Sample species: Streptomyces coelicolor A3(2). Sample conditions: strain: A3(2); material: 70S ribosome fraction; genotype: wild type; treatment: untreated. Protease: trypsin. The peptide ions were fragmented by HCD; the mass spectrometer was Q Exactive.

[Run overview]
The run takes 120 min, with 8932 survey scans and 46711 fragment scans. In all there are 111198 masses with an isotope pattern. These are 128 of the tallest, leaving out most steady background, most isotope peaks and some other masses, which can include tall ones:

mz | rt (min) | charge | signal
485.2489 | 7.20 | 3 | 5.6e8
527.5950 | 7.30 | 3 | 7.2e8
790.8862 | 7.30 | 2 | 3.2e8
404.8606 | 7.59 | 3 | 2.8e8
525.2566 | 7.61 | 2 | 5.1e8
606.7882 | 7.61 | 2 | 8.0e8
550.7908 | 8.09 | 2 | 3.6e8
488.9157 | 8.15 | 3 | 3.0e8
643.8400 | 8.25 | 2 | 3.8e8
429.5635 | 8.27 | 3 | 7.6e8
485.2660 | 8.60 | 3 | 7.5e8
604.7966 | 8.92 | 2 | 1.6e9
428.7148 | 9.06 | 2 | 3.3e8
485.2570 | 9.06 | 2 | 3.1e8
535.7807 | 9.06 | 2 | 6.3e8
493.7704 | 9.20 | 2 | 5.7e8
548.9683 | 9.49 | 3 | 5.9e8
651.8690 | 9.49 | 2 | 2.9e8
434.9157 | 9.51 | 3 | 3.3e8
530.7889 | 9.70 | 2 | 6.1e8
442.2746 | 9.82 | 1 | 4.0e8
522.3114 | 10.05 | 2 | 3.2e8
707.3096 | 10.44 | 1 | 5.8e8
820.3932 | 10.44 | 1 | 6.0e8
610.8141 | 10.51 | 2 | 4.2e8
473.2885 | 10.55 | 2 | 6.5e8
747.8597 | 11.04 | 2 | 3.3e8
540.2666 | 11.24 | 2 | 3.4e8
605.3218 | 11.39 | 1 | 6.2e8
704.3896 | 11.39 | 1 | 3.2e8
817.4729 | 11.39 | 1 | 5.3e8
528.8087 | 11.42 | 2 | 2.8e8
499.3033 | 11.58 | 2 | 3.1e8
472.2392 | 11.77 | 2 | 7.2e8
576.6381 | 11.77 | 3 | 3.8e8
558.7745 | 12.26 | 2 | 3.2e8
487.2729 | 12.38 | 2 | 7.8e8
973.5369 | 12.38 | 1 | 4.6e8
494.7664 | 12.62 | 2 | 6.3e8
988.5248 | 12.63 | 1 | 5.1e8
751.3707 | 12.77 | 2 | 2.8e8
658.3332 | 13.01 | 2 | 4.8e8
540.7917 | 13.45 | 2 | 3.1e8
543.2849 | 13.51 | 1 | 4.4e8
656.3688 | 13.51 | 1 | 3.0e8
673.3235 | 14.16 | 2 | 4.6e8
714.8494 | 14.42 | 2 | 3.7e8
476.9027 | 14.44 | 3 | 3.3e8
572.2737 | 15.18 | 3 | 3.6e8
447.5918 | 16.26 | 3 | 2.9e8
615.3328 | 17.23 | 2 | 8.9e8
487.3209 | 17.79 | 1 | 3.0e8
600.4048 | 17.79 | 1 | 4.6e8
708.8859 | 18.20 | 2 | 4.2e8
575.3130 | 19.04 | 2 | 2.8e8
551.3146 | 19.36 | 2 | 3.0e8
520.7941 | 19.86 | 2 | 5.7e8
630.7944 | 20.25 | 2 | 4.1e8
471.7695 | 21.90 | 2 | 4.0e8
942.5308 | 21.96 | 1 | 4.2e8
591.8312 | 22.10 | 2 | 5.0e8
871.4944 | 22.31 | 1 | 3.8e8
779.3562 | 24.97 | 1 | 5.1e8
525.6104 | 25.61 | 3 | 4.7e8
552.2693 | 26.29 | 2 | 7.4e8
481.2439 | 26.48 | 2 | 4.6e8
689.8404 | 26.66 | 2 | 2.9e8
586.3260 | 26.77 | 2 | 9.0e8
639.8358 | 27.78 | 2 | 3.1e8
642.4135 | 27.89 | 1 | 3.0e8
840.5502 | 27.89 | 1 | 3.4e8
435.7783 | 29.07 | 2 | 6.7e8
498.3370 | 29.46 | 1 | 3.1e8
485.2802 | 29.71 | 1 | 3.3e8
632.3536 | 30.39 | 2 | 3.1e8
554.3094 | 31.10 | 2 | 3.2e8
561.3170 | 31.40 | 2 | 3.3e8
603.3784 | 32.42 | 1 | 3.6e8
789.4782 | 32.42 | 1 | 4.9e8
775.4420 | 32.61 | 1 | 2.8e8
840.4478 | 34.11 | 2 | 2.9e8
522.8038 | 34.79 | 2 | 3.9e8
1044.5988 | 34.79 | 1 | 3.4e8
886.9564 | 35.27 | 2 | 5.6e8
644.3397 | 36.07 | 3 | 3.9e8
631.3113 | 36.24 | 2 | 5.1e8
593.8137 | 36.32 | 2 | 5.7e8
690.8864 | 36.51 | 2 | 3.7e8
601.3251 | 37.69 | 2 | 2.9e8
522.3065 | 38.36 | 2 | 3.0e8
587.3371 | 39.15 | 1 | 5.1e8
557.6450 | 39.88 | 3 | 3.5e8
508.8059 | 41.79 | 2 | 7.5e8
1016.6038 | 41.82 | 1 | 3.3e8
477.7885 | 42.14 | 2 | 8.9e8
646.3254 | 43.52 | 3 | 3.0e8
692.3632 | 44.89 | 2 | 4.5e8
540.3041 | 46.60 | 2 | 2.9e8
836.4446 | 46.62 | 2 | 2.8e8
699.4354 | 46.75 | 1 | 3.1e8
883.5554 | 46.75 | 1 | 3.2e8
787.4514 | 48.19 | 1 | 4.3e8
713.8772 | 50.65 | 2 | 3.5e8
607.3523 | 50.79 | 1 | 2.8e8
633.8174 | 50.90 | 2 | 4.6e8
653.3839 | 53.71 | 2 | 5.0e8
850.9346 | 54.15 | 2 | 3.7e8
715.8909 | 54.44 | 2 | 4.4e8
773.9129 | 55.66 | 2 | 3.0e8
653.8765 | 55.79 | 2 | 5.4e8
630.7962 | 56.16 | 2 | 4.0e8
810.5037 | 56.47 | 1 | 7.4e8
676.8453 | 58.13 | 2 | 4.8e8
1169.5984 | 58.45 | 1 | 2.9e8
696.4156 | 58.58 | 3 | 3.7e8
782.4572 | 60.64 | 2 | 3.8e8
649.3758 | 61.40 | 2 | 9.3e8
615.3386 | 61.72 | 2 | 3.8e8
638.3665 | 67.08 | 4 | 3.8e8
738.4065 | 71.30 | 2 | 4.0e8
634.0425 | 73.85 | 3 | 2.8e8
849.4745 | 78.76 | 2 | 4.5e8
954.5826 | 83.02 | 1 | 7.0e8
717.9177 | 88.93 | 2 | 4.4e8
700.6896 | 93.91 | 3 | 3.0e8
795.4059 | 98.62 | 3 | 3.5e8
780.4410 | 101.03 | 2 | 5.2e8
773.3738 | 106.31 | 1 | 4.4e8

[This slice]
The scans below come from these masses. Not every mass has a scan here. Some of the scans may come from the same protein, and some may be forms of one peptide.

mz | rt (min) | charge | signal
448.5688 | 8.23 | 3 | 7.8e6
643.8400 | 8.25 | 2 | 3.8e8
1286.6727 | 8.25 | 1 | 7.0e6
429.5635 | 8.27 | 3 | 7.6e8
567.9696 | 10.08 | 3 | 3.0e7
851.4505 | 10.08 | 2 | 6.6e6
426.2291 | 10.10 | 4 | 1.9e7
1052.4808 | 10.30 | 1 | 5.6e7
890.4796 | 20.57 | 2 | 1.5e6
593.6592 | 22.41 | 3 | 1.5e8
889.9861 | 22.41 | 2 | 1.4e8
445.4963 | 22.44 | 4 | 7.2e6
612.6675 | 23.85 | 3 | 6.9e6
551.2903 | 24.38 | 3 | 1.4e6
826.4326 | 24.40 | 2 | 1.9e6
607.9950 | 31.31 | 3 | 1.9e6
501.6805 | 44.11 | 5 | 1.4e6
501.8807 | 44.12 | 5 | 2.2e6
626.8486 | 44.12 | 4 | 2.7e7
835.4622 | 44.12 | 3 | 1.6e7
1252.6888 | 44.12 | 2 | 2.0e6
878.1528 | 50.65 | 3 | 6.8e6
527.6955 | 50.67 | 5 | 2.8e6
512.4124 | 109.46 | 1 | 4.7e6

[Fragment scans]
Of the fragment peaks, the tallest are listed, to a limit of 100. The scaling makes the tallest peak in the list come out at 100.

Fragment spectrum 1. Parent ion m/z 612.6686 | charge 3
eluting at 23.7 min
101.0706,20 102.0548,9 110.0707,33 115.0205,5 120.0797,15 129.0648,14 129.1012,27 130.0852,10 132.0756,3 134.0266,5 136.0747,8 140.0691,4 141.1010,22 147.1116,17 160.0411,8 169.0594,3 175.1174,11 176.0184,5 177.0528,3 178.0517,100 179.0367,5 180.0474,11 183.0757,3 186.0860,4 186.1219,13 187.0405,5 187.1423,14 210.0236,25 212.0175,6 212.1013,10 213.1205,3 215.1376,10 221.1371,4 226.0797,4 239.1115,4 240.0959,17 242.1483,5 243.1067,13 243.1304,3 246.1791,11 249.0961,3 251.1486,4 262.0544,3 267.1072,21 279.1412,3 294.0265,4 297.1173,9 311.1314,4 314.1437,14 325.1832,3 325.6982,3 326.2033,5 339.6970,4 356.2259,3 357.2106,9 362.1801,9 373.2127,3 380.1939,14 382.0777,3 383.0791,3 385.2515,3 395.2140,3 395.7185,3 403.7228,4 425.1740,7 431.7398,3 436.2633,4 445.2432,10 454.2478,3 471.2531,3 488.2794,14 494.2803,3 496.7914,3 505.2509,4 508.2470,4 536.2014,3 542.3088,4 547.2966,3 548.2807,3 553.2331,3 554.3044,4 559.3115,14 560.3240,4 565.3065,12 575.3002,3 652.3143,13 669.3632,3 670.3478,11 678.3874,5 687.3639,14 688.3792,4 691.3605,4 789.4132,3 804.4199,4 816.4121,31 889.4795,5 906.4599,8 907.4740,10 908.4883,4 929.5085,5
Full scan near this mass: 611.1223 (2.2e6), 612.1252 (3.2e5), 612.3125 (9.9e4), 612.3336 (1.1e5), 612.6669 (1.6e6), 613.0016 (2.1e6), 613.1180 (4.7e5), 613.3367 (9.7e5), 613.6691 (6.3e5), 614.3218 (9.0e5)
Fragment ions:
- y1 +K, 147.11
- y2 +V, 246.18
- y4 +NQ, 488.28
- y5 +A, 559.31
- y6 +Q, 687.36
- y7 +E, 816.41
- y8 +I, 929.51
- b1 +[Carbamidomethyl]-K, 186.12
- b3 +IH, 436.26
- b4 +E, 565.31
- b5 +I, 678.39
- b5^2, 339.70
- b6^2 +Q, 403.72
- b7^2 +T, 454.25
- y1-18, 129.10
- y1-17, 130.09
- y3-18, 356.23
- y3-17, 357.21
- y4-17, 471.25
- y6-17, 670.35
- b2-18^2, 141.10
- b4-18, 547.30
- b4-17, 548.28
- b6-17, 789.41
- b6-17^2, 395.21
- b7-18, 889.48
- b7-18^2, 445.24
- internal QAN, 314.14
- internal HEIQ, 508.25
- Imm-Q, 101.07
- Imm-E, 102.05
- Imm-H, 110.07
- b6-17^2 13C, 395.72
Match: [Carbamidomethyl]-KIHEIQTIEQANQVK
Est. probability: 0.70
Could also be: K[Carbamidomethyl]IHEIQTIEQANQVK - 0.15; KIH[Carbamidomethyl]EIQTIEQANQVK - 0.05
The peaks do not settle the modification site.
Source protein: Large ribosomal subunit protein bL9 (rplI, Q9X8U5)

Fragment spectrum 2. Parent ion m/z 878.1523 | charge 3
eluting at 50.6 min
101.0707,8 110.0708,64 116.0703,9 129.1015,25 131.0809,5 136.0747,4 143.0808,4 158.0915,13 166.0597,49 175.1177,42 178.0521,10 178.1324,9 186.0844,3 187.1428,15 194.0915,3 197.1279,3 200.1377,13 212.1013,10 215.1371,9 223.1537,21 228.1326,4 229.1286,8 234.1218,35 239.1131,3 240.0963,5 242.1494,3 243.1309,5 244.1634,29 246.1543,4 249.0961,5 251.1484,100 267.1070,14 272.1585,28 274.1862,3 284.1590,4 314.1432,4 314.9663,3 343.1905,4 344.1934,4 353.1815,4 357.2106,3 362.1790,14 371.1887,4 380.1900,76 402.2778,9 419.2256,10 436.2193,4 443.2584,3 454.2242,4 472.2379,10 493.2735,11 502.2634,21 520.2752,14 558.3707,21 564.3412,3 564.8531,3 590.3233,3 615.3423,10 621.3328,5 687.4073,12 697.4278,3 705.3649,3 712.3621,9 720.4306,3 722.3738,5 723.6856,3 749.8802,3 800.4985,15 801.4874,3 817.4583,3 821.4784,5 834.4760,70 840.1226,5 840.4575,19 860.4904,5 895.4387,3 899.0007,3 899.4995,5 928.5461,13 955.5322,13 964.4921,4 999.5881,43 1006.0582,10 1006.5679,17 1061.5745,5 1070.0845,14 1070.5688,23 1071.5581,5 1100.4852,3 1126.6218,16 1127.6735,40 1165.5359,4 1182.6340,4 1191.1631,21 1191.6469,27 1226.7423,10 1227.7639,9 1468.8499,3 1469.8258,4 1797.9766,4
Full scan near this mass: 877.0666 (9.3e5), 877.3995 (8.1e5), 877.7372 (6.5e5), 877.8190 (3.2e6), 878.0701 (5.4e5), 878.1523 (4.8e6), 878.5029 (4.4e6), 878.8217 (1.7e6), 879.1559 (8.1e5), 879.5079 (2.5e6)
Fragment ions:
- y1 +R, 175.12
- y2 +V, 274.19
- y3 +K, 402.28
- y5 +GV, 558.37
- y6 +E, 687.41
- y7 +L, 800.50
- y8 +Q, 928.55
- y9 +A, 999.59
- y10 +K, 1127.67
- y10^2, 564.34
- y11 +V, 1226.74
- y13 +NQ, 1468.85
- y15^2 +QA, 834.48
- y16^2 +E, 899.00
- y17^2 +I, 955.53
- y18^2 +T, 1006.06
- y19^2 +Q, 1070.08
- y20^2 +I, 1126.62
- y21^2 +E, 1191.16
- y22^3 +H, 840.12
- b2 +IH, 251.15
- b3 +E, 380.19
- b4 +I, 493.27
- b5 +Q, 621.33
- b6 +T, 722.37
- b8 +IE, 964.49
- y1-17, 158.09
- y19-17^2, 1061.57
- y21-17^2, 1182.63
- b3-18, 362.18
- b6-17, 705.36
- b6-17^2, 353.18
- b7-18, 817.46
- a2, 223.15
- internal AN, 186.08
- internal TI-28, 187.14
- internal TI-18, 197.13
- internal KA, 200.14
- internal TI, 215.14
- internal QV, 228.13
- internal HE-28, 239.11
- internal IQ, 242.15
- internal EI, 243.13
- internal HE-18, 249.10
- internal HE, 267.11
- internal QAN, 314.14
- internal EIQ, 371.19
- internal EIQT, 472.24
- Imm-Q, 101.07
- Imm-H, 110.07
- y22^3 13C, 840.46
- y16^2 13C, 899.50
- y18^2 13C, 1006.57
Match: IHEIQTIEQANQVKAQLEGVKVR as its M+1 isotope
Est. probability: 0.99
Source protein: Large ribosomal subunit protein bL9 (rplI, Q9X8U5)

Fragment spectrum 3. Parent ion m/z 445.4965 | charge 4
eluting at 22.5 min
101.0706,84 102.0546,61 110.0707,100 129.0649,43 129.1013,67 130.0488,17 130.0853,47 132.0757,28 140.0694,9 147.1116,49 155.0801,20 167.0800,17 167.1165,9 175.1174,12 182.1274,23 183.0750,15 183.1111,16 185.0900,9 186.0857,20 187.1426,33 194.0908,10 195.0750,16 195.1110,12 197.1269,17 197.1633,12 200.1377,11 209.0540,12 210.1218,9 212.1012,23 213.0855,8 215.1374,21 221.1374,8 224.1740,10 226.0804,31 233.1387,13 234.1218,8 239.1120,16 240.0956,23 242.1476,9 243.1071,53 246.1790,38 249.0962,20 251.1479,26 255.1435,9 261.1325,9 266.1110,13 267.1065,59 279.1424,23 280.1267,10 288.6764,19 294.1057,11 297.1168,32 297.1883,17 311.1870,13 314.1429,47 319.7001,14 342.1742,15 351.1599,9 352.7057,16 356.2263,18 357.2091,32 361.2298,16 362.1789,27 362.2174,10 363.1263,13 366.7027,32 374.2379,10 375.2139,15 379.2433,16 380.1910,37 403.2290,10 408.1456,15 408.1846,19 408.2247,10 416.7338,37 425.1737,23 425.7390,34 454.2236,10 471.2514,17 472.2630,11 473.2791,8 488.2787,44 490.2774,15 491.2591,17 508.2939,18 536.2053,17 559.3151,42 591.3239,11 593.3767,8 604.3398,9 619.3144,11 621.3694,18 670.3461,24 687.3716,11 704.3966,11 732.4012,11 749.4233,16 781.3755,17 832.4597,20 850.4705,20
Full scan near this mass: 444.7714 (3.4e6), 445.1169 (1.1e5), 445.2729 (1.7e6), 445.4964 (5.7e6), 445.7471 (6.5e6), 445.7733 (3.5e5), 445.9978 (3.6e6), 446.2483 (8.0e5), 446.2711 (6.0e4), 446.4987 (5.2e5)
Fragment ions:
- y1 +K, 147.11
- y2 +V, 246.18
- y3 +Q, 374.24
- y4 +N, 488.28
- y5 +A, 559.32
- y6 +Q, 687.37
- b3 +KIH, 379.24
- b5 +EI, 621.37
- b5^2, 311.19
- b6 +Q, 749.42
- b6^2, 375.21
- b7 +T, 850.47
- b7^2, 425.74
- y1-18, 129.10
- y1-17, 130.09
- y3-18, 356.23
- y3-17, 357.21
- y4-17, 471.25
- y6-17, 670.35
- b2-18, 224.17
- b3-18, 361.23
- b3-17, 362.22
- b4-18, 490.28
- b4-17, 491.26
- b5-17, 604.34
- b6-17, 732.40
- b6-17^2, 366.70
- b7-18, 832.46
- b7-18^2, 416.73
- b8-18^2, 473.28
- internal QAN, 314.14
- internal NQV, 342.17
- internal IHE-18, 362.18
- internal IHE, 380.19
- Imm-Q, 101.07
- Imm-E, 102.05
- Imm-H, 110.07
Match: KIHEIQTIEQANQVK
Est. probability: 0.99
Source protein: Large ribosomal subunit protein bL9 (rplI, Q9X8U5)

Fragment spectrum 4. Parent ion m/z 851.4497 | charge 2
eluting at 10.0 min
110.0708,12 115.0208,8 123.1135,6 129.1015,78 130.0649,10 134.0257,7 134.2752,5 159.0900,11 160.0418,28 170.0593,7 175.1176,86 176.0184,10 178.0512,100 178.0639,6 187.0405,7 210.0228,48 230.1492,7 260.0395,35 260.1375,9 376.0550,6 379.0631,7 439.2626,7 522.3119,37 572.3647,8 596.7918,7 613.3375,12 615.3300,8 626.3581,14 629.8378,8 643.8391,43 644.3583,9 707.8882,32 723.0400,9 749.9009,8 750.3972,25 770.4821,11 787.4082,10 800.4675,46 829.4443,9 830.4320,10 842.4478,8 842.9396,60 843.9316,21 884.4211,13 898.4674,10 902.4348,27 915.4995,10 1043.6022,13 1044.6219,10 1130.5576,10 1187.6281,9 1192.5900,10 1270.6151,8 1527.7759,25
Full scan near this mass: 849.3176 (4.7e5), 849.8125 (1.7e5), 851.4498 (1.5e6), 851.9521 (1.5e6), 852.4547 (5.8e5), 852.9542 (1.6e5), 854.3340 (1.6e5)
Fragment ions:
- y1 +R, 175.12
- y4 +QIR, 572.36
- y6 +VE, 800.47
- y7 +D, 915.50
- y8 +K, 1043.60
- y8^2, 522.31
- y10^2 +GE, 615.33
- y11^2 +G, 643.84
- y12^2 +K, 707.89
- b7, 787.41
- b8 +D, 902.43
- b10 +VE, 1130.56
- b13 +QIR, 1527.78
- y7-17, 898.47
- y13-17^2, 749.90
- b8-18, 884.42
- a2, 260.14
- p-18^2, 842.45
- p-17^2, 842.94
- internal TK, 230.15
- Imm-W, 159.09
Match: WTKGGEKDVEQIRR
Est. probability: 0.99
Source protein: Large ribosomal subunit protein bL9 (rplI, Q9X8U5)

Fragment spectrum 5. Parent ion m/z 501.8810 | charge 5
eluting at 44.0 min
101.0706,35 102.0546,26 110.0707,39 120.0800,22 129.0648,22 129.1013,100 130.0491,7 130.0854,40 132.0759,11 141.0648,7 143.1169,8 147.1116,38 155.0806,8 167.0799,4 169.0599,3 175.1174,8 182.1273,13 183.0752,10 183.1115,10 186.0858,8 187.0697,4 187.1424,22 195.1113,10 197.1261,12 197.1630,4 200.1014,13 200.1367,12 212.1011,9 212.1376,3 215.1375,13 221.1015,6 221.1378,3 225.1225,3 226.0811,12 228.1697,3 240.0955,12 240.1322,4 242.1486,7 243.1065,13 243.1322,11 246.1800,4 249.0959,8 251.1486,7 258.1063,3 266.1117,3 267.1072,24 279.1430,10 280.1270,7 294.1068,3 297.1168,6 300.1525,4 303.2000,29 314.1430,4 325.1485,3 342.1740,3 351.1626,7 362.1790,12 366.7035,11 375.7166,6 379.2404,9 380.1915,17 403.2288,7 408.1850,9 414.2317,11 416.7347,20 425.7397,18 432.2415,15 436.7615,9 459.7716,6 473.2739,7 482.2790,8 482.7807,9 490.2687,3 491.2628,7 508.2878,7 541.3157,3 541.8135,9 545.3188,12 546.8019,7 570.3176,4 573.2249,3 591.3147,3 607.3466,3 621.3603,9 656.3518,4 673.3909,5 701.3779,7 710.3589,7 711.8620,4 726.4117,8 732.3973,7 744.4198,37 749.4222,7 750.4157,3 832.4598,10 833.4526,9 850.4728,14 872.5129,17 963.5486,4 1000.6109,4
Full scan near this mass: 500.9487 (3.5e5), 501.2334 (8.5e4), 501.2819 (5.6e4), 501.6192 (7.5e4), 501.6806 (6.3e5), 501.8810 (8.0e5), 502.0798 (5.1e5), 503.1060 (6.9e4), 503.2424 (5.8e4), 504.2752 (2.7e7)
Fragment ions:
- y1 +K, 147.11
- y2 +V, 246.18
- y3 +G, 303.20
- y4 +E, 432.24
- y5 +L, 545.32
- y6 +Q, 673.39
- y7 +A, 744.42
- y8 +K, 872.51
- y8^2, 436.76
- y11^2 +NQV, 607.35
- b3 +KIH, 379.24
- b4 +E, 508.29
- b5 +I, 621.36
- b6 +Q, 749.42
- b7 +T, 850.47
- b7^2, 425.74
- b8 +I, 963.55
- b8^2, 482.28
- b9^2 +E, 546.80
- y1-18, 129.10
- y1-17, 130.09
- y2-18, 228.17
- y4-18, 414.23
- y6-17, 656.35
- y7-18, 726.41
- y10-18^2, 541.32
- y10-17^2, 541.81
- b4-18, 490.27
- b4-17, 491.26
- b6-17, 732.40
- b6-17^2, 366.70
- b7-18, 832.46
- b7-17, 833.45
- b7-18^2, 416.73
- b8-18^2, 473.27
- internal LEG, 300.15
- internal QAN, 314.14
- internal NQV, 342.17
- internal IHE-18, 362.18
- internal IHE, 380.19
- Imm-Q, 101.07
- Imm-E, 102.05
- Imm-H, 110.07
- b8^2 13C, 482.78
Match: KIHEIQTIEQANQVKAQLEGVK as its M+1 isotope
Est. probability: 0.99
Source protein: Large ribosomal subunit protein bL9 (rplI, Q9X8U5)

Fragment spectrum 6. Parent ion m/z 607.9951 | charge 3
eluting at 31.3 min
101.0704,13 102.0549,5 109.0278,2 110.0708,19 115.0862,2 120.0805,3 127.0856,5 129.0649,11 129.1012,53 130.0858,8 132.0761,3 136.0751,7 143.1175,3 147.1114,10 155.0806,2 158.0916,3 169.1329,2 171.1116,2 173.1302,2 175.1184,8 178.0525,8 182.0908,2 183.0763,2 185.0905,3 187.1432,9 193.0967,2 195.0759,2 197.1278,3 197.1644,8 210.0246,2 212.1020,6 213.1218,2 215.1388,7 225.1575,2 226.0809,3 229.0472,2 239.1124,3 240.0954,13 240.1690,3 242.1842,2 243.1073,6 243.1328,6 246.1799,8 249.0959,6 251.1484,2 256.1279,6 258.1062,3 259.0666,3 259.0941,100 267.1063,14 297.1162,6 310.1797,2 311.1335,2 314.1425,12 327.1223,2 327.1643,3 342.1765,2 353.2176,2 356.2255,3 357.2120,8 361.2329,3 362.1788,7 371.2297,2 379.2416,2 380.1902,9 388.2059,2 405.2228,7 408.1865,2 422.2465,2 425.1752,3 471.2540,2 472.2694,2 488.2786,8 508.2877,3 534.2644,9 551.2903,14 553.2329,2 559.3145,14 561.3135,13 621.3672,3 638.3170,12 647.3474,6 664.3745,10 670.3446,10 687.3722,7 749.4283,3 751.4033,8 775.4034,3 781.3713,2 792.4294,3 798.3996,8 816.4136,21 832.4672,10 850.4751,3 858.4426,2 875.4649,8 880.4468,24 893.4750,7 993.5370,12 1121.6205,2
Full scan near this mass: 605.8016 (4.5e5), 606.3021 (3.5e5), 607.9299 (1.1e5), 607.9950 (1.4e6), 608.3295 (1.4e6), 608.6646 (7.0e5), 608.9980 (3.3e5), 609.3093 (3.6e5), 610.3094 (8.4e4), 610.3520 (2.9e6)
Fragment ions:
- y1 +K, 147.11
- y2 +V, 246.18
- y4 +NQ, 488.28
- y5 +A, 559.31
- y6 +Q, 687.37
- y7 +E, 816.41
- b3 +[Carbamyl]-KIH, 422.25
- b4 +E, 551.29
- b5 +I, 664.37
- b6 +Q, 792.43
- b7 +T, 893.48
- y1-18, 129.10
- y1-17, 130.09
- y3-18, 356.23
- y3-17, 357.21
- y4-17, 471.25
- y6-17, 670.34
- y7-18, 798.40
- b3-17, 405.22
- b4-17, 534.26
- b5-17, 647.35
- b6-17, 775.40
- b6-17^2, 388.21
- b7-18, 875.46
- internal QAN, 314.14
- internal NQV, 342.18
- internal IHE-18, 362.18
- internal IHE, 380.19
- Imm-Q, 101.07
- Imm-E, 102.05
- Imm-H, 110.07
Match: [Carbamyl]-KIHEIQTIEQANQVK
Est. probability: 0.25
Could also be: K[Carbamyl]IHEIQTIEQANQVK - 0.25
The peaks do not settle the modification site.
Source protein: Large ribosomal subunit protein bL9 (rplI, Q9X8U5), if the peptide is right

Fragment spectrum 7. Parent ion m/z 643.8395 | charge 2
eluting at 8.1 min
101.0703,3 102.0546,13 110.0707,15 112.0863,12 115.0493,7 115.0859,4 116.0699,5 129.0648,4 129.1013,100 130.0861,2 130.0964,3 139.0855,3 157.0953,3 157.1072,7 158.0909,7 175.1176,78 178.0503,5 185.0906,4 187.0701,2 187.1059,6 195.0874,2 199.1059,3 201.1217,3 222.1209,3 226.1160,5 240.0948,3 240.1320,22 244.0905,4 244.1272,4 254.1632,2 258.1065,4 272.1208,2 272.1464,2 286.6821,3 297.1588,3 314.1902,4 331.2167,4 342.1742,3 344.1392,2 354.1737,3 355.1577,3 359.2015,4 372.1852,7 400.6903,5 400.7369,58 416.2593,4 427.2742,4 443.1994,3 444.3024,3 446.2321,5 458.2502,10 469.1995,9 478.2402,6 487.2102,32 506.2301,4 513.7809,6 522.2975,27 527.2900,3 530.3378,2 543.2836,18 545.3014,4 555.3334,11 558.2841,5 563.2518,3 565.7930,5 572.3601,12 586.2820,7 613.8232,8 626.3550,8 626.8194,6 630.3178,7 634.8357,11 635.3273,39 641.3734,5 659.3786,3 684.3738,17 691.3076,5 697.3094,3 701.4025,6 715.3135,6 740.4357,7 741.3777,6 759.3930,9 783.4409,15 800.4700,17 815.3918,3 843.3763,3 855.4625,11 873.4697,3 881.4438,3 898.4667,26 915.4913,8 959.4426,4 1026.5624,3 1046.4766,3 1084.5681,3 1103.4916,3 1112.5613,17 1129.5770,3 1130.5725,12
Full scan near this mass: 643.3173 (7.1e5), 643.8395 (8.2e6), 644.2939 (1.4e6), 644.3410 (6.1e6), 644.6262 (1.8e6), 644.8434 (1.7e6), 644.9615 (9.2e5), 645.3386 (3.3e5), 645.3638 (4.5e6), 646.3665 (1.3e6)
Relative to scan 4, this peptide measures about 415.22 Da lighter. Shared peaks include that scan's y1, y4, y6 and y7. Moved by the same mass: scan 4's b7 to 372.19 (b4 here), b8 to 487.21 (b5 here), b13 to 1112.56 (b10 here).
Fragment ions:
- y1 +R, 175.12
- y2 +R, 331.22
- y3 +I, 444.30
- y4 +Q, 572.36
- y5 +E, 701.40
- y6 +V, 800.47
- y6^2, 400.74
- y7 +D, 915.49
- y7^2, 458.25
- y8^2 +K, 522.30
- b2 +GG, 115.05
- b3 +E, 244.09
- b4 +K, 372.19
- b5 +D, 487.21
- b6 +V, 586.28
- b7 +E, 715.31
- b8 +Q, 843.38
- b10 +IR, 1112.56
- y1-18, 157.11
- y1-17, 158.09
- y2-17, 314.19
- y3-17, 427.27
- y4-17, 555.33
- y5-17, 684.37
- y6-17, 783.44
- y7-17, 898.47
- y8-17, 1026.56
- y8-17^2, 513.78
- b4-18, 354.17
- b4-17, 355.16
- b5-18, 469.20
- b7-18, 697.31
- a6, 558.28
- a10, 1084.57
- p-18^2, 634.84
- p-17^2, 635.33
- internal GE, 187.07
- internal EQ-18, 240.09
- internal KD, 244.13
- internal EQ, 258.11
- internal EQIR, 527.29
- Imm-Q, 101.07
- Imm-E, 102.05
- Imm-R-17, 112.09
Match: GGEKDVEQIRR
Est. probability: 0.99
Source protein: Large ribosomal subunit protein bL9 (rplI, Q9X8U5)

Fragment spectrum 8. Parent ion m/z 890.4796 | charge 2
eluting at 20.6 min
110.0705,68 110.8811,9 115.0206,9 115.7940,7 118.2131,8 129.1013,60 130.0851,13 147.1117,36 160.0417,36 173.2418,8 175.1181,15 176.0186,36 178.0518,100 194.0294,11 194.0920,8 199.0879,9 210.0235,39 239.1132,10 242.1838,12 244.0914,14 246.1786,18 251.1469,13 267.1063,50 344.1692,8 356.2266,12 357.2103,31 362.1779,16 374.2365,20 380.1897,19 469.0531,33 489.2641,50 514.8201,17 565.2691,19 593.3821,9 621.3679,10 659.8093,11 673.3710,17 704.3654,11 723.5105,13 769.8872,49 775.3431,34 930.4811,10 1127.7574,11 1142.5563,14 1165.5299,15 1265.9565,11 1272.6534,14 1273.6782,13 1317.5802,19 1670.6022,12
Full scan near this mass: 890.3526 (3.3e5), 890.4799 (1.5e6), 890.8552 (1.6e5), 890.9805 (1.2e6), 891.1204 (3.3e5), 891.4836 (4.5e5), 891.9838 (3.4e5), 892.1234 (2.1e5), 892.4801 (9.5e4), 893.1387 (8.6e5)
Relative to scan 3, this peptide measures about 0.99 Da heavier. Recurring here: scan 3's b5, y1, y2 and y3. Moved by the same mass: that scan's y4 to 489.26.
Fragment ions:
- y1 +K, 147.11
- y2 +V, 246.18
- y3 +Q, 374.24
- y4 +N[Deamidated], 489.26
- y8, 930.48
- y13^2, 769.89
- b2 +KI, 242.18
- b5 +HEI, 621.37
- y1-18, 129.10
- y1-17, 130.09
- y3-18, 356.23
- y3-17, 357.21
- y10-17, 1142.56
- b11-18, 1273.68
- internal IHE-18, 362.18
- internal IHE, 380.19
- Imm-H, 110.07
Match: KIHEIQTIEQAN[Deamidated]QVK
Est. probability: 0.98
Source protein: Large ribosomal subunit protein bL9 (rplI, Q9X8U5)

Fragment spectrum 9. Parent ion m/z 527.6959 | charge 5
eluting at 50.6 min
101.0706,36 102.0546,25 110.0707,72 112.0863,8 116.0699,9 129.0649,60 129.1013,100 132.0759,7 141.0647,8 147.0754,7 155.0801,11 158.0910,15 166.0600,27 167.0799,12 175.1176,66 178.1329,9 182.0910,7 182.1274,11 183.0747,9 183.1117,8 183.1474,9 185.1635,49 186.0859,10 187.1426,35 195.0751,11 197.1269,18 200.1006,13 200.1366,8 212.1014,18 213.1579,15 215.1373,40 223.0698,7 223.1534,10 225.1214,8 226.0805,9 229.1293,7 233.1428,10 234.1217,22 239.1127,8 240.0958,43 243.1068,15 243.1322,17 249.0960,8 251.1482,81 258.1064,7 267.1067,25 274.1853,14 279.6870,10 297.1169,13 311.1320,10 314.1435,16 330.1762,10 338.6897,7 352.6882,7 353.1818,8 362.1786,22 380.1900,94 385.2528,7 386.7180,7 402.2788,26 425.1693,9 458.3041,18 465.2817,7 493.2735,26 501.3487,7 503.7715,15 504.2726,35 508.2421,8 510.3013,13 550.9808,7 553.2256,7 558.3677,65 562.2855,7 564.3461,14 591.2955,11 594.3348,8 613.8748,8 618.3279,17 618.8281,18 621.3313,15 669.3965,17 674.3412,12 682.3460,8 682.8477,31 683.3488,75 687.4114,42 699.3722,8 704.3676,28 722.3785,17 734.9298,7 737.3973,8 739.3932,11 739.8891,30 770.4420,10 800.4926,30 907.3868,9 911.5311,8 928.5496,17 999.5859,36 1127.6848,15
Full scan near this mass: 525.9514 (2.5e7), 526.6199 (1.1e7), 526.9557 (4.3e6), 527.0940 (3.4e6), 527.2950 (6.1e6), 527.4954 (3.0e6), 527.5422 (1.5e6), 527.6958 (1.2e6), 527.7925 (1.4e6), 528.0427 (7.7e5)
Fragment ions:
- y1 +R, 175.12
- y2 +V, 274.19
- y3 +K, 402.28
- y4 +V, 501.35
- y5 +G, 558.37
- y5^2, 279.69
- y6 +E, 687.41
- y7 +L, 800.49
- y8 +Q, 928.55
- y9 +A, 999.59
- y10 +K, 1127.68
- y10^2, 564.35
- y11^2 +V, 613.87
- y13^2 +NQ, 734.93
- y14^2 +A, 770.44
- b2 +IH, 251.15
- b3 +E, 380.19
- b4 +I, 493.27
- b5 +Q, 621.33
- b6 +T, 722.38
- y1-17, 158.09
- y3-17, 385.25
- y6-18, 669.40
- y8-17, 911.53
- b3-18, 362.18
- b6-18, 704.37
- b6-18^2, 352.69
- b6-17^2, 353.18
- a2, 223.15
- a4, 465.28
- internal AN, 186.09
- internal TI-28, 187.14
- internal TI-18, 197.13
- internal QA, 200.10
- internal KA, 200.14
- internal TI, 215.14
- internal EI-18, 225.12
- internal HE-28, 239.11
- internal EQ-18, 240.10
- internal NQ, 243.11
- internal EI, 243.13
- internal HE-18, 249.10
- internal EQ, 258.11
- internal HE, 267.11
- internal QAN, 314.14
- Imm-Q, 101.07
- Imm-E, 102.05
- Imm-H, 110.07
- Imm-R-17, 112.09
Match: IHEIQTIEQANQVKAQLEGVKVR as its M+3 isotope
Est. probability: 0.98
Source protein: Large ribosomal subunit protein bL9 (rplI, Q9X8U5)

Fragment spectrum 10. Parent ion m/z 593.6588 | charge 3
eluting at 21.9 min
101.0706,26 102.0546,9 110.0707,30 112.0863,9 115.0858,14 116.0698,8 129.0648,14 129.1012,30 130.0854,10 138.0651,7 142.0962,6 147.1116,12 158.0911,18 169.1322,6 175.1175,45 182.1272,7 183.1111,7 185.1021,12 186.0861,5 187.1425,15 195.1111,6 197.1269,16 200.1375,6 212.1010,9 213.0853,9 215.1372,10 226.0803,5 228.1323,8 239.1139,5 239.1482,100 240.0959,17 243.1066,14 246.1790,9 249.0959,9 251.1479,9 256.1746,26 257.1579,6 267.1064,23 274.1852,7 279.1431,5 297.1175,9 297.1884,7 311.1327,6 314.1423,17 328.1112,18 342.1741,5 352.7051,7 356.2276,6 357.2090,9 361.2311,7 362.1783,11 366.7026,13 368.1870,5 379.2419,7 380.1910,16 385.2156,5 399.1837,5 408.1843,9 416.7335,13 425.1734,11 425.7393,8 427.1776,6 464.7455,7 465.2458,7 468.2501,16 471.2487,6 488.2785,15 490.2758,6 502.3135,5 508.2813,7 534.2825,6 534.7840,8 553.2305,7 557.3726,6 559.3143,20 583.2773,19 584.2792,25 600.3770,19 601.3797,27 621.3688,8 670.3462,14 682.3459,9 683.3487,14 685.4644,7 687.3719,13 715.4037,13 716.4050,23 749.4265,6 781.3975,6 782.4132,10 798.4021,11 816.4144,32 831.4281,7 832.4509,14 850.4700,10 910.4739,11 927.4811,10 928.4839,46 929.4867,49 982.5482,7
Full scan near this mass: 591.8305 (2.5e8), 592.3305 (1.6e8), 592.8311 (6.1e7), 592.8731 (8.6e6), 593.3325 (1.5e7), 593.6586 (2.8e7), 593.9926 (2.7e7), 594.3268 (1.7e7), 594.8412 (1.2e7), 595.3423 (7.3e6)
The same neutral mass as scan 3, at another charge. Recurring here: that scan's b6, b7, b7^2, y1, y2, y4, y5 and y6.
Fragment ions:
- y1 +K, 147.11
- y2 +V, 246.18
- y4 +NQ, 488.28
- y5 +A, 559.31
- y6 +Q, 687.37
- y7 +E, 816.41
- b3 +KIH, 379.24
- b4 +E, 508.28
- b5 +I, 621.37
- b6 +Q, 749.43
- b7 +T, 850.47
- b7^2, 425.74
- y1-18, 129.10
- y1-17, 130.09
- y3-18, 356.23
- y3-17, 357.21
- y4-17, 471.25
- y6-17, 670.35
- y7-18, 798.40
- b3-18, 361.23
- b4-18, 490.28
- b6-17^2, 366.70
- b7-18^2, 416.73
- internal QAN, 314.14
- internal NQV, 342.17
- internal IHE-18, 362.18
- internal IHE, 380.19
- Imm-Q, 101.07
- Imm-E, 102.05
- Imm-H, 110.07
Match: KIHEIQTIEQANQVK
Est. probability: 0.99
Source protein: Large ribosomal subunit protein bL9 (rplI, Q9X8U5)

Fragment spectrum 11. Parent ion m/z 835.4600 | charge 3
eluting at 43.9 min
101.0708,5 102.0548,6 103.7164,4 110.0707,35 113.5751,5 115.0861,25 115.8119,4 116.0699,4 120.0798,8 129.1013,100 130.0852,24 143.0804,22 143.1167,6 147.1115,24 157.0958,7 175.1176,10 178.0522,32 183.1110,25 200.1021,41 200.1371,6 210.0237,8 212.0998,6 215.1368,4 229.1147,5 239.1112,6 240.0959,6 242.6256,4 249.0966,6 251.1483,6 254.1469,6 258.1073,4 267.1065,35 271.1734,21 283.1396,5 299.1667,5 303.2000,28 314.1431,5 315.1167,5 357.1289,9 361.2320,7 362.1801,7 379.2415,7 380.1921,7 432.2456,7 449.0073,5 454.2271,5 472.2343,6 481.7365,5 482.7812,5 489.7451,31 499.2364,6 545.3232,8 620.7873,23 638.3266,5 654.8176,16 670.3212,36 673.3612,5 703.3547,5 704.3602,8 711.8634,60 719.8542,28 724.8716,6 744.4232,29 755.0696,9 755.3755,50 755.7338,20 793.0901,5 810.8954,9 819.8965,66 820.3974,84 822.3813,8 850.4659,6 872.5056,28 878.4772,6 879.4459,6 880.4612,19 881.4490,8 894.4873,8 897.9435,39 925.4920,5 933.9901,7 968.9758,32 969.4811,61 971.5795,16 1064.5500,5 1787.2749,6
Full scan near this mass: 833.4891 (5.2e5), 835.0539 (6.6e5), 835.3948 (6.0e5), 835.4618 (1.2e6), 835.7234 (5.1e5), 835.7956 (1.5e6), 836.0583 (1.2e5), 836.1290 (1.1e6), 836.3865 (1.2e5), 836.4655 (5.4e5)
Against scan 3, this peptide measures about 725.40 Da heavier. The peaks in common include that scan's b3, b7 and y1. Shifted by that mass: scan 3's y2 to 971.58 (y9 here).
Fragment ions:
- y1 +K, 147.11
- y3 +GV, 303.20
- y4 +E, 432.25
- y5 +L, 545.32
- y7 +AQ, 744.42
- y8 +K, 872.51
- y9 +V, 971.58
- y16^2, 878.48
- y20^3, 755.07
- b3 +KIH, 379.24
- b7, 850.47
- y1-18, 129.10
- y1-17, 130.09
- y17-17^2, 933.99
- b3-18, 361.23
- Imm-Q, 101.07
- Imm-E, 102.05
- Imm-H, 110.07
Match: KIHEIQTIEQANQVKAQLEGVK
Est. probability: 0.90
Source protein: Large ribosomal subunit protein bL9 (rplI, Q9X8U5)

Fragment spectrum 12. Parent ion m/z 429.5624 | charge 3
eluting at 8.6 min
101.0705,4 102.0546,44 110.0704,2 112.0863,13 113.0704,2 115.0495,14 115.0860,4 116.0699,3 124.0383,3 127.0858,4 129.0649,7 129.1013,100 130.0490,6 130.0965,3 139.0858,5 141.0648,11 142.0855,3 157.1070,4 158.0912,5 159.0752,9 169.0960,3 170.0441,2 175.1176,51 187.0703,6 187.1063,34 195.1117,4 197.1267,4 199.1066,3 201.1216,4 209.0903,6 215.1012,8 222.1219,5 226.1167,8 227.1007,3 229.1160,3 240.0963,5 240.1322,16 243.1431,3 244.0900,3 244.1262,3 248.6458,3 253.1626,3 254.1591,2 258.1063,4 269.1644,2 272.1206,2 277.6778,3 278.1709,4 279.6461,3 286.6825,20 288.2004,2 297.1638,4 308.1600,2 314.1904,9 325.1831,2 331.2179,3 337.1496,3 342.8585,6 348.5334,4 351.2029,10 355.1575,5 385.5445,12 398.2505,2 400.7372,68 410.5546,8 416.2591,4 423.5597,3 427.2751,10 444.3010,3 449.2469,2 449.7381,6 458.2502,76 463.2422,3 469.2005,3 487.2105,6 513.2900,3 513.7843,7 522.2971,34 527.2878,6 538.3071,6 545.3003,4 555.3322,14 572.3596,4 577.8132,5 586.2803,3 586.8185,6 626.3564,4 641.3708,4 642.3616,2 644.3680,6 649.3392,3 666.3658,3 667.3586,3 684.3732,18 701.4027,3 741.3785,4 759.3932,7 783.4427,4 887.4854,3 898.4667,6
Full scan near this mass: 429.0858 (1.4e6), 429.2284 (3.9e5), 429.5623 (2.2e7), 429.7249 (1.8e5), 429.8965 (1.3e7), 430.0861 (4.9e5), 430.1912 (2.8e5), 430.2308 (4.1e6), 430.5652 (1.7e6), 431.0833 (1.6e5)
The same neutral mass as scan 7, at another charge. The peaks in common include that scan's y1, y2, y3, y4, y5, y6^2, y7^2 and y8^2.
Fragment ions:
- y1 +R, 175.12
- y2 +R, 331.22
- y3 +I, 444.30
- y4 +Q, 572.36
- y4^2, 286.68
- y5 +E, 701.40
- y5^2, 351.20
- y6^2 +V, 400.74
- y7^2 +D, 458.25
- y8^2 +K, 522.30
- y8^3, 348.53
- y9^2 +E, 586.82
- y10^3 +G, 410.55
- b2 +GG, 115.05
- b3 +E, 244.09
- b5 +KD, 487.21
- b6 +V, 586.28
- y1-18, 157.11
- y1-17, 158.09
- y2-17, 314.19
- y3-17, 427.28
- y4-17, 555.33
- y4-17^2, 278.17
- y5-17, 684.37
- y6-17, 783.44
- y7-17, 898.47
- y7-18^2, 449.25
- y7-17^2, 449.74
- y8-18^2, 513.29
- y8-17^2, 513.78
- y9-18^2, 577.81
- b4-17, 355.16
- b5-18, 469.20
- p-18^3, 423.56
- internal GE-28, 159.08
- internal GE, 187.07
- internal DV-28, 187.11
- internal VE-28, 201.12
- internal DV, 215.10
- internal VE, 229.12
- internal EQ-18, 240.10
- internal KD, 244.13
- internal EQ, 258.11
- internal QIR, 398.25
- internal EQIR, 527.29
- Imm-Q, 101.07
- Imm-E, 102.05
- Imm-R-17, 112.09
Match: GGEKDVEQIRR
Est. probability: 0.99
Source protein: Large ribosomal subunit protein bL9 (rplI, Q9X8U5)

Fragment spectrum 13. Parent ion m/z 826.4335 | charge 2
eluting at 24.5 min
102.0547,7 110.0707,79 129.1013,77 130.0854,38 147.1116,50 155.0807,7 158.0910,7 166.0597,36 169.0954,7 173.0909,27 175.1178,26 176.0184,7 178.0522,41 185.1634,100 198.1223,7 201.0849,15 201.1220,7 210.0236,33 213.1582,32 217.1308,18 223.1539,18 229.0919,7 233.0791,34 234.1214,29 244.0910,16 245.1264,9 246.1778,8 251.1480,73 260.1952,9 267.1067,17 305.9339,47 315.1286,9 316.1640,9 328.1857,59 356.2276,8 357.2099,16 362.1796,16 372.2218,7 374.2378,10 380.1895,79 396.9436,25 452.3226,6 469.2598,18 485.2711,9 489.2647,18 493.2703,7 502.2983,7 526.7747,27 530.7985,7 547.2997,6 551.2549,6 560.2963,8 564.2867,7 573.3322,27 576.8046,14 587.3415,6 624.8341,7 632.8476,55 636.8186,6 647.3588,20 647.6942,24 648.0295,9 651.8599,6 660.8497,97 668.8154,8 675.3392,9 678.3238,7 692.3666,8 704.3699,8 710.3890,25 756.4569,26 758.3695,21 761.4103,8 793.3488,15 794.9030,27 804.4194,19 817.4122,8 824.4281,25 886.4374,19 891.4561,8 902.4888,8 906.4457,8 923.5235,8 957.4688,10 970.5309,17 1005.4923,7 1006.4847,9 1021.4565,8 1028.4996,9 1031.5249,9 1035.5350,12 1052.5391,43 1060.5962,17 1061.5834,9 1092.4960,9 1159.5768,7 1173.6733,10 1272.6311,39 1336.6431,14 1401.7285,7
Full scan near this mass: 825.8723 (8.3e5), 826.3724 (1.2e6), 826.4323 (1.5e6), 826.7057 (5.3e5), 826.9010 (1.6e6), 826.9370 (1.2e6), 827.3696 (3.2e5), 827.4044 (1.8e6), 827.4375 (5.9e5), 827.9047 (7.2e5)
Against scan 8, this peptide measures about 128.09 Da lighter. The peaks in common include that scan's y1, y2, y3 and y4. Shifted by that mass: scan 8's b5 to 493.27 (b4 here).
Fragment ions:
- y1 +K, 147.11
- y2 +V, 246.18
- y3 +Q, 374.24
- y4 +N[Deamidated], 489.26
- y5 +A, 560.30
- y7 +EQ, 817.41
- y9 +TI, 1031.52
- y10 +Q, 1159.58
- y12 +EI, 1401.73
- b2 +IH, 251.15
- b3 +E, 380.19
- b4 +I, 493.27
- y1-18, 129.10
- y1-17, 130.09
- y3-18, 356.23
- y3-17, 357.21
- y12-18^2, 692.37
- b3-18, 362.18
- b6-18, 704.37
- a2, 223.15
- internal QAN[Deamidated], 315.13
- Imm-E, 102.05
- Imm-H, 110.07
Match: IHEIQTIEQAN[Deamidated]QVK
Est. probability: 0.95
Source protein: Large ribosomal subunit protein bL9 (rplI, Q9X8U5)

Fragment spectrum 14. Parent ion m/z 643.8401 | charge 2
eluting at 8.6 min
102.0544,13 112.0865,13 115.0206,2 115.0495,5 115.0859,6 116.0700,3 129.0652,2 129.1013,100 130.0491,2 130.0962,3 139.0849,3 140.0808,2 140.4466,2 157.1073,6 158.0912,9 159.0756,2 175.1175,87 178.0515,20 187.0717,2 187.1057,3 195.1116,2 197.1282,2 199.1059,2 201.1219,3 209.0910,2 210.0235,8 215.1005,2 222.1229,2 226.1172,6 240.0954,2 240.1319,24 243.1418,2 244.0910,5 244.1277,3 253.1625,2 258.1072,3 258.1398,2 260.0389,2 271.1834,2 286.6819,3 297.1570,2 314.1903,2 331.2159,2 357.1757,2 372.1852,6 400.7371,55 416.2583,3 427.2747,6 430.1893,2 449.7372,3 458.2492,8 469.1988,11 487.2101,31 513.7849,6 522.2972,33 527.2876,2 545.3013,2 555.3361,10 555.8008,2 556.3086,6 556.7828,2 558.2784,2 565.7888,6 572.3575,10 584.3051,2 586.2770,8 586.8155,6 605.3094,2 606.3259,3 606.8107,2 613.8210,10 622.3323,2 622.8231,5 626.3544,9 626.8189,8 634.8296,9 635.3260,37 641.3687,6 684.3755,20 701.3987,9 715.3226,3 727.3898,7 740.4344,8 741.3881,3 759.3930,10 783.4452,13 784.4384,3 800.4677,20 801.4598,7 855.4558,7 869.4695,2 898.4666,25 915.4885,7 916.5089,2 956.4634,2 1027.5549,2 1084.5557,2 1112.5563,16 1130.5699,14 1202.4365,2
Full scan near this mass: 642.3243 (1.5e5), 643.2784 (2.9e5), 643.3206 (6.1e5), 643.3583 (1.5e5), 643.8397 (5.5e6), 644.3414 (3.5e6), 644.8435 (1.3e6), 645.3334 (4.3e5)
The same neutral mass as scan 12, in a different charge state and at about the same time. The peaks in common include scan 12's y1, y2, y4, y5, y6^2, y7^2, y8^2 and y9^2.
Fragment ions:
- y1 +R, 175.12
- y2 +R, 331.22
- y4 +QI, 572.36
- y5 +E, 701.40
- y6 +V, 800.47
- y6^2, 400.74
- y7 +D, 915.49
- y7^2, 458.25
- y8^2 +K, 522.30
- y9^2 +E, 586.82
- b2 +GG, 115.05
- b3 +E, 244.09
- b4 +K, 372.19
- b5 +D, 487.21
- b6 +V, 586.28
- b7 +E, 715.32
- b9 +QI, 956.46
- b10 +R, 1112.56
- b10^2, 556.78
- y1-18, 157.11
- y1-17, 158.09
- y2-17, 314.19
- y3-17, 427.27
- y4-17, 555.34
- y5-17, 684.38
- y6-17, 783.45
- y7-17, 898.47
- y7-17^2, 449.74
- y8-17^2, 513.78
- y10-18^2, 606.33
- y10-17^2, 606.81
- b5-18, 469.20
- p-18^2, 634.83
- p-17^2, 635.33
- internal GE-28, 159.08
- internal GE, 187.07
- internal DV-28, 187.11
- internal DV, 215.10
- internal EQ-18, 240.10
- internal KD, 244.13
- internal EQ, 258.11
- internal VEQ, 357.18
- internal GEKD, 430.19
- internal EQIR, 527.29
- Imm-E, 102.05
- Imm-R-17, 112.09
Match: GGEKDVEQIRR
Est. probability: 0.99
Source protein: Large ribosomal subunit protein bL9 (rplI, Q9X8U5)

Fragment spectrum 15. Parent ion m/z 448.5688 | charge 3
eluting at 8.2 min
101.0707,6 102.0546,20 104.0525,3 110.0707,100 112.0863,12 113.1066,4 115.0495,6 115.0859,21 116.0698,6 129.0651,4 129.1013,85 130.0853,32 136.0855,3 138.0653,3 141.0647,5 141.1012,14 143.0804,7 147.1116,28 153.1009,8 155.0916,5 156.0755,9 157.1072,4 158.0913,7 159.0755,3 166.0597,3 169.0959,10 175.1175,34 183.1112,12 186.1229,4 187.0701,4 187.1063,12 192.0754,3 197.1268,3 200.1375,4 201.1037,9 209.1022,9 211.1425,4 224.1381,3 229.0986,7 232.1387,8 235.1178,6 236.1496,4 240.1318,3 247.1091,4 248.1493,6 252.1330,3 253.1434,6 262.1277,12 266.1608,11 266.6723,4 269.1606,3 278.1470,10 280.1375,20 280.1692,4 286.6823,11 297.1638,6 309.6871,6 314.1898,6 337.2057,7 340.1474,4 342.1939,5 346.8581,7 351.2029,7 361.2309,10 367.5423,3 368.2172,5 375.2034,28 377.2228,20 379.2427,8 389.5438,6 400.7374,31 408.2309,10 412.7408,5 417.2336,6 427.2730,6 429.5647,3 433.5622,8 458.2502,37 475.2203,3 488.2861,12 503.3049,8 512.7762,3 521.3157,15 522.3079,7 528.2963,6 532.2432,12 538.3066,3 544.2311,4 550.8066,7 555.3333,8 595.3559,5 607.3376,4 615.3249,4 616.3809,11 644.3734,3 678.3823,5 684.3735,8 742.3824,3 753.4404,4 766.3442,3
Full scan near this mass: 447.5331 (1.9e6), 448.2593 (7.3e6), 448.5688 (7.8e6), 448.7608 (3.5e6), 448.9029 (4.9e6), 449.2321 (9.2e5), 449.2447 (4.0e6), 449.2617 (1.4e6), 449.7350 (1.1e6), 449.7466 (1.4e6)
Against scan 14, this peptide measures about 57.02 Da heavier. Recurring here: scan 14's b2, y1, y6^2 and y7^2. Moved by the same mass, divided by the ion's charge: that scan's b5 to 544.23, y8^2 to 550.81, y9^2 to 615.32.
Fragment ions:
- y1 +R, 175.12
- y4^2 +QIR, 286.68
- y5^2 +E, 351.20
- y6^2 +V, 400.74
- y7^2 +D, 458.25
- y8^2 +K[Carbamidomethyl], 550.81
- y8^3, 367.54
- y9^2 +E, 615.32
- y10^3 +G, 429.56
- b2 +GG, 115.05
- b5 +EK[Carbamidomethyl]D, 544.23
- y1-18, 157.11
- y1-17, 158.09
- y2-17, 314.19
- y3-17, 427.27
- y4-17, 555.33
- y5-17, 684.37
- y5-18^2, 342.19
- Imm-Q, 101.07
- Imm-E, 102.05
- Imm-R-17, 112.09
Match: GGEK[Carbamidomethyl]DVEQIRR
Est. probability: 0.75
Source protein: Large ribosomal subunit protein bL9 (rplI, Q9X8U5), if the peptide is right

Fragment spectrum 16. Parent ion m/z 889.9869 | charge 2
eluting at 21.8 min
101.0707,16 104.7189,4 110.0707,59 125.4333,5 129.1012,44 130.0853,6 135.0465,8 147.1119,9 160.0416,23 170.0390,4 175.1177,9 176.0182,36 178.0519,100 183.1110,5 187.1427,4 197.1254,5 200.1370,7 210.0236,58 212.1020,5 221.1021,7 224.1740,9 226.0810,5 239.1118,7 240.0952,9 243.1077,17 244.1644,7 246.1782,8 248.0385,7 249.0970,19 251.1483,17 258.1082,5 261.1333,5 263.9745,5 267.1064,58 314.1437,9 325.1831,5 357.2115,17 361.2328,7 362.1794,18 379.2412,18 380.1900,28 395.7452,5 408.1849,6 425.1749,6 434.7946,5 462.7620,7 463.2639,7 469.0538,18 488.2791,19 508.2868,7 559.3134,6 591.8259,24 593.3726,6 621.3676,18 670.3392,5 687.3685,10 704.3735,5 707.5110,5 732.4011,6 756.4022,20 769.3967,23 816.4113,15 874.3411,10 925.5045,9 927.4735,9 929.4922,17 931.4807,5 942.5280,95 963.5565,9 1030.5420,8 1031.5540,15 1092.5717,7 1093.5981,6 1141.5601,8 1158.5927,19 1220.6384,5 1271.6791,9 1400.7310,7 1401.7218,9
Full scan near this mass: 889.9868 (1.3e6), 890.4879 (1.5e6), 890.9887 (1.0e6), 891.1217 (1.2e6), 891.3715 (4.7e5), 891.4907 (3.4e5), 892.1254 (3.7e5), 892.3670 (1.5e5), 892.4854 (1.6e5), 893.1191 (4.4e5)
Same neutral mass as scan 3, at another charge. Shared peaks include that scan's b3, b5, y1, y2, y4, y5 and y6.
Fragment ions:
- y1 +K, 147.11
- y2 +V, 246.18
- y4 +NQ, 488.28
- y5 +A, 559.31
- y6 +Q, 687.37
- y7 +E, 816.41
- y8 +I, 929.49
- y9 +T, 1030.54
- y10 +Q, 1158.59
- y11 +I, 1271.68
- y12 +E, 1400.73
- y13^2 +H, 769.40
- b3 +KIH, 379.24
- b4 +E, 508.29
- b5 +I, 621.37
- b8 +QTI, 963.56
- b9 +E, 1092.57
- b10 +Q, 1220.64
- y1-18, 129.10
- y1-17, 130.09
- y3-17, 357.21
- y6-17, 670.34
- y10-17, 1141.56
- b2-18, 224.17
- b3-18, 361.23
- b6-17, 732.40
- a5, 593.37
- internal QAN, 314.14
- internal IHE-18, 362.18
- internal IHE, 380.19
- Imm-Q, 101.07
- Imm-H, 110.07
Match: KIHEIQTIEQANQVK
Est. probability: 0.99
Source protein: Large ribosomal subunit protein bL9 (rplI, Q9X8U5)

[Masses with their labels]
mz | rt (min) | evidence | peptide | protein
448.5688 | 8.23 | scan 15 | GGEK[Carbamidomethyl]DVEQIRR (uncertain) | rplI, if the peptide is right
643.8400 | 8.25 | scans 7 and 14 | GGEKDVEQIRR | rplI
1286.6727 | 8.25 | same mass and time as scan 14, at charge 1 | GGEKDVEQIRR | rplI
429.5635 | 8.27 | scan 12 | GGEKDVEQIRR | rplI
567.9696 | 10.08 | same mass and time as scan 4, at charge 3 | WTKGGEKDVEQIRR | rplI
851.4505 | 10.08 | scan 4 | WTKGGEKDVEQIRR | rplI
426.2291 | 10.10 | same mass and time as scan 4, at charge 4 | WTKGGEKDVEQIRR | rplI
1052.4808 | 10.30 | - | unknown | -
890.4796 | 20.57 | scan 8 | KIHEIQTIEQAN[Deamidated]QVK | rplI
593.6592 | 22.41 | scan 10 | KIHEIQTIEQANQVK | rplI
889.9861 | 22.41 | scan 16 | KIHEIQTIEQANQVK | rplI
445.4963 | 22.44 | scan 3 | KIHEIQTIEQANQVK | rplI
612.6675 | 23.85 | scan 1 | [Carbamidomethyl]-KIHEIQTIEQANQVK (site uncertain) | rplI
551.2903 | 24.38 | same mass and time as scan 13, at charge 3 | IHEIQTIEQAN[Deamidated]QVK | rplI
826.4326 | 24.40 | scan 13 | IHEIQTIEQAN[Deamidated]QVK | rplI
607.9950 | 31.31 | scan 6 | [Carbamyl]-KIHEIQTIEQANQVK (only a guess) | rplI, if the peptide is right
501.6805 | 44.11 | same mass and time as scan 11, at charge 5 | KIHEIQTIEQANQVKAQLEGVK | rplI
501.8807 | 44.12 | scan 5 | KIHEIQTIEQANQVKAQLEGVK as its M+1 isotope | rplI
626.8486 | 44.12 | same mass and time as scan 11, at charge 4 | KIHEIQTIEQANQVKAQLEGVK | rplI
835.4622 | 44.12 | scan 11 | KIHEIQTIEQANQVKAQLEGVK | rplI
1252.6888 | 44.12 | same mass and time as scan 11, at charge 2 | KIHEIQTIEQANQVKAQLEGVK | rplI
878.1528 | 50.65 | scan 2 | IHEIQTIEQANQVKAQLEGVKVR as its M+1 isotope | rplI
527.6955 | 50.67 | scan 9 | IHEIQTIEQANQVKAQLEGVKVR as its M+3 isotope | rplI
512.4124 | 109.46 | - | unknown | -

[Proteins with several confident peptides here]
- Scans 1, 2, 3, 4, 5, 7, 8, 9, 10, 11, 12, 13, 14 and 16: 6 peptides of Large ribosomal subunit protein bL9 (rplI, Q9X8U5). These scans cover residues 39-52 and 55-78 of its 148 residues. Scans 6 and 15 may belong here too.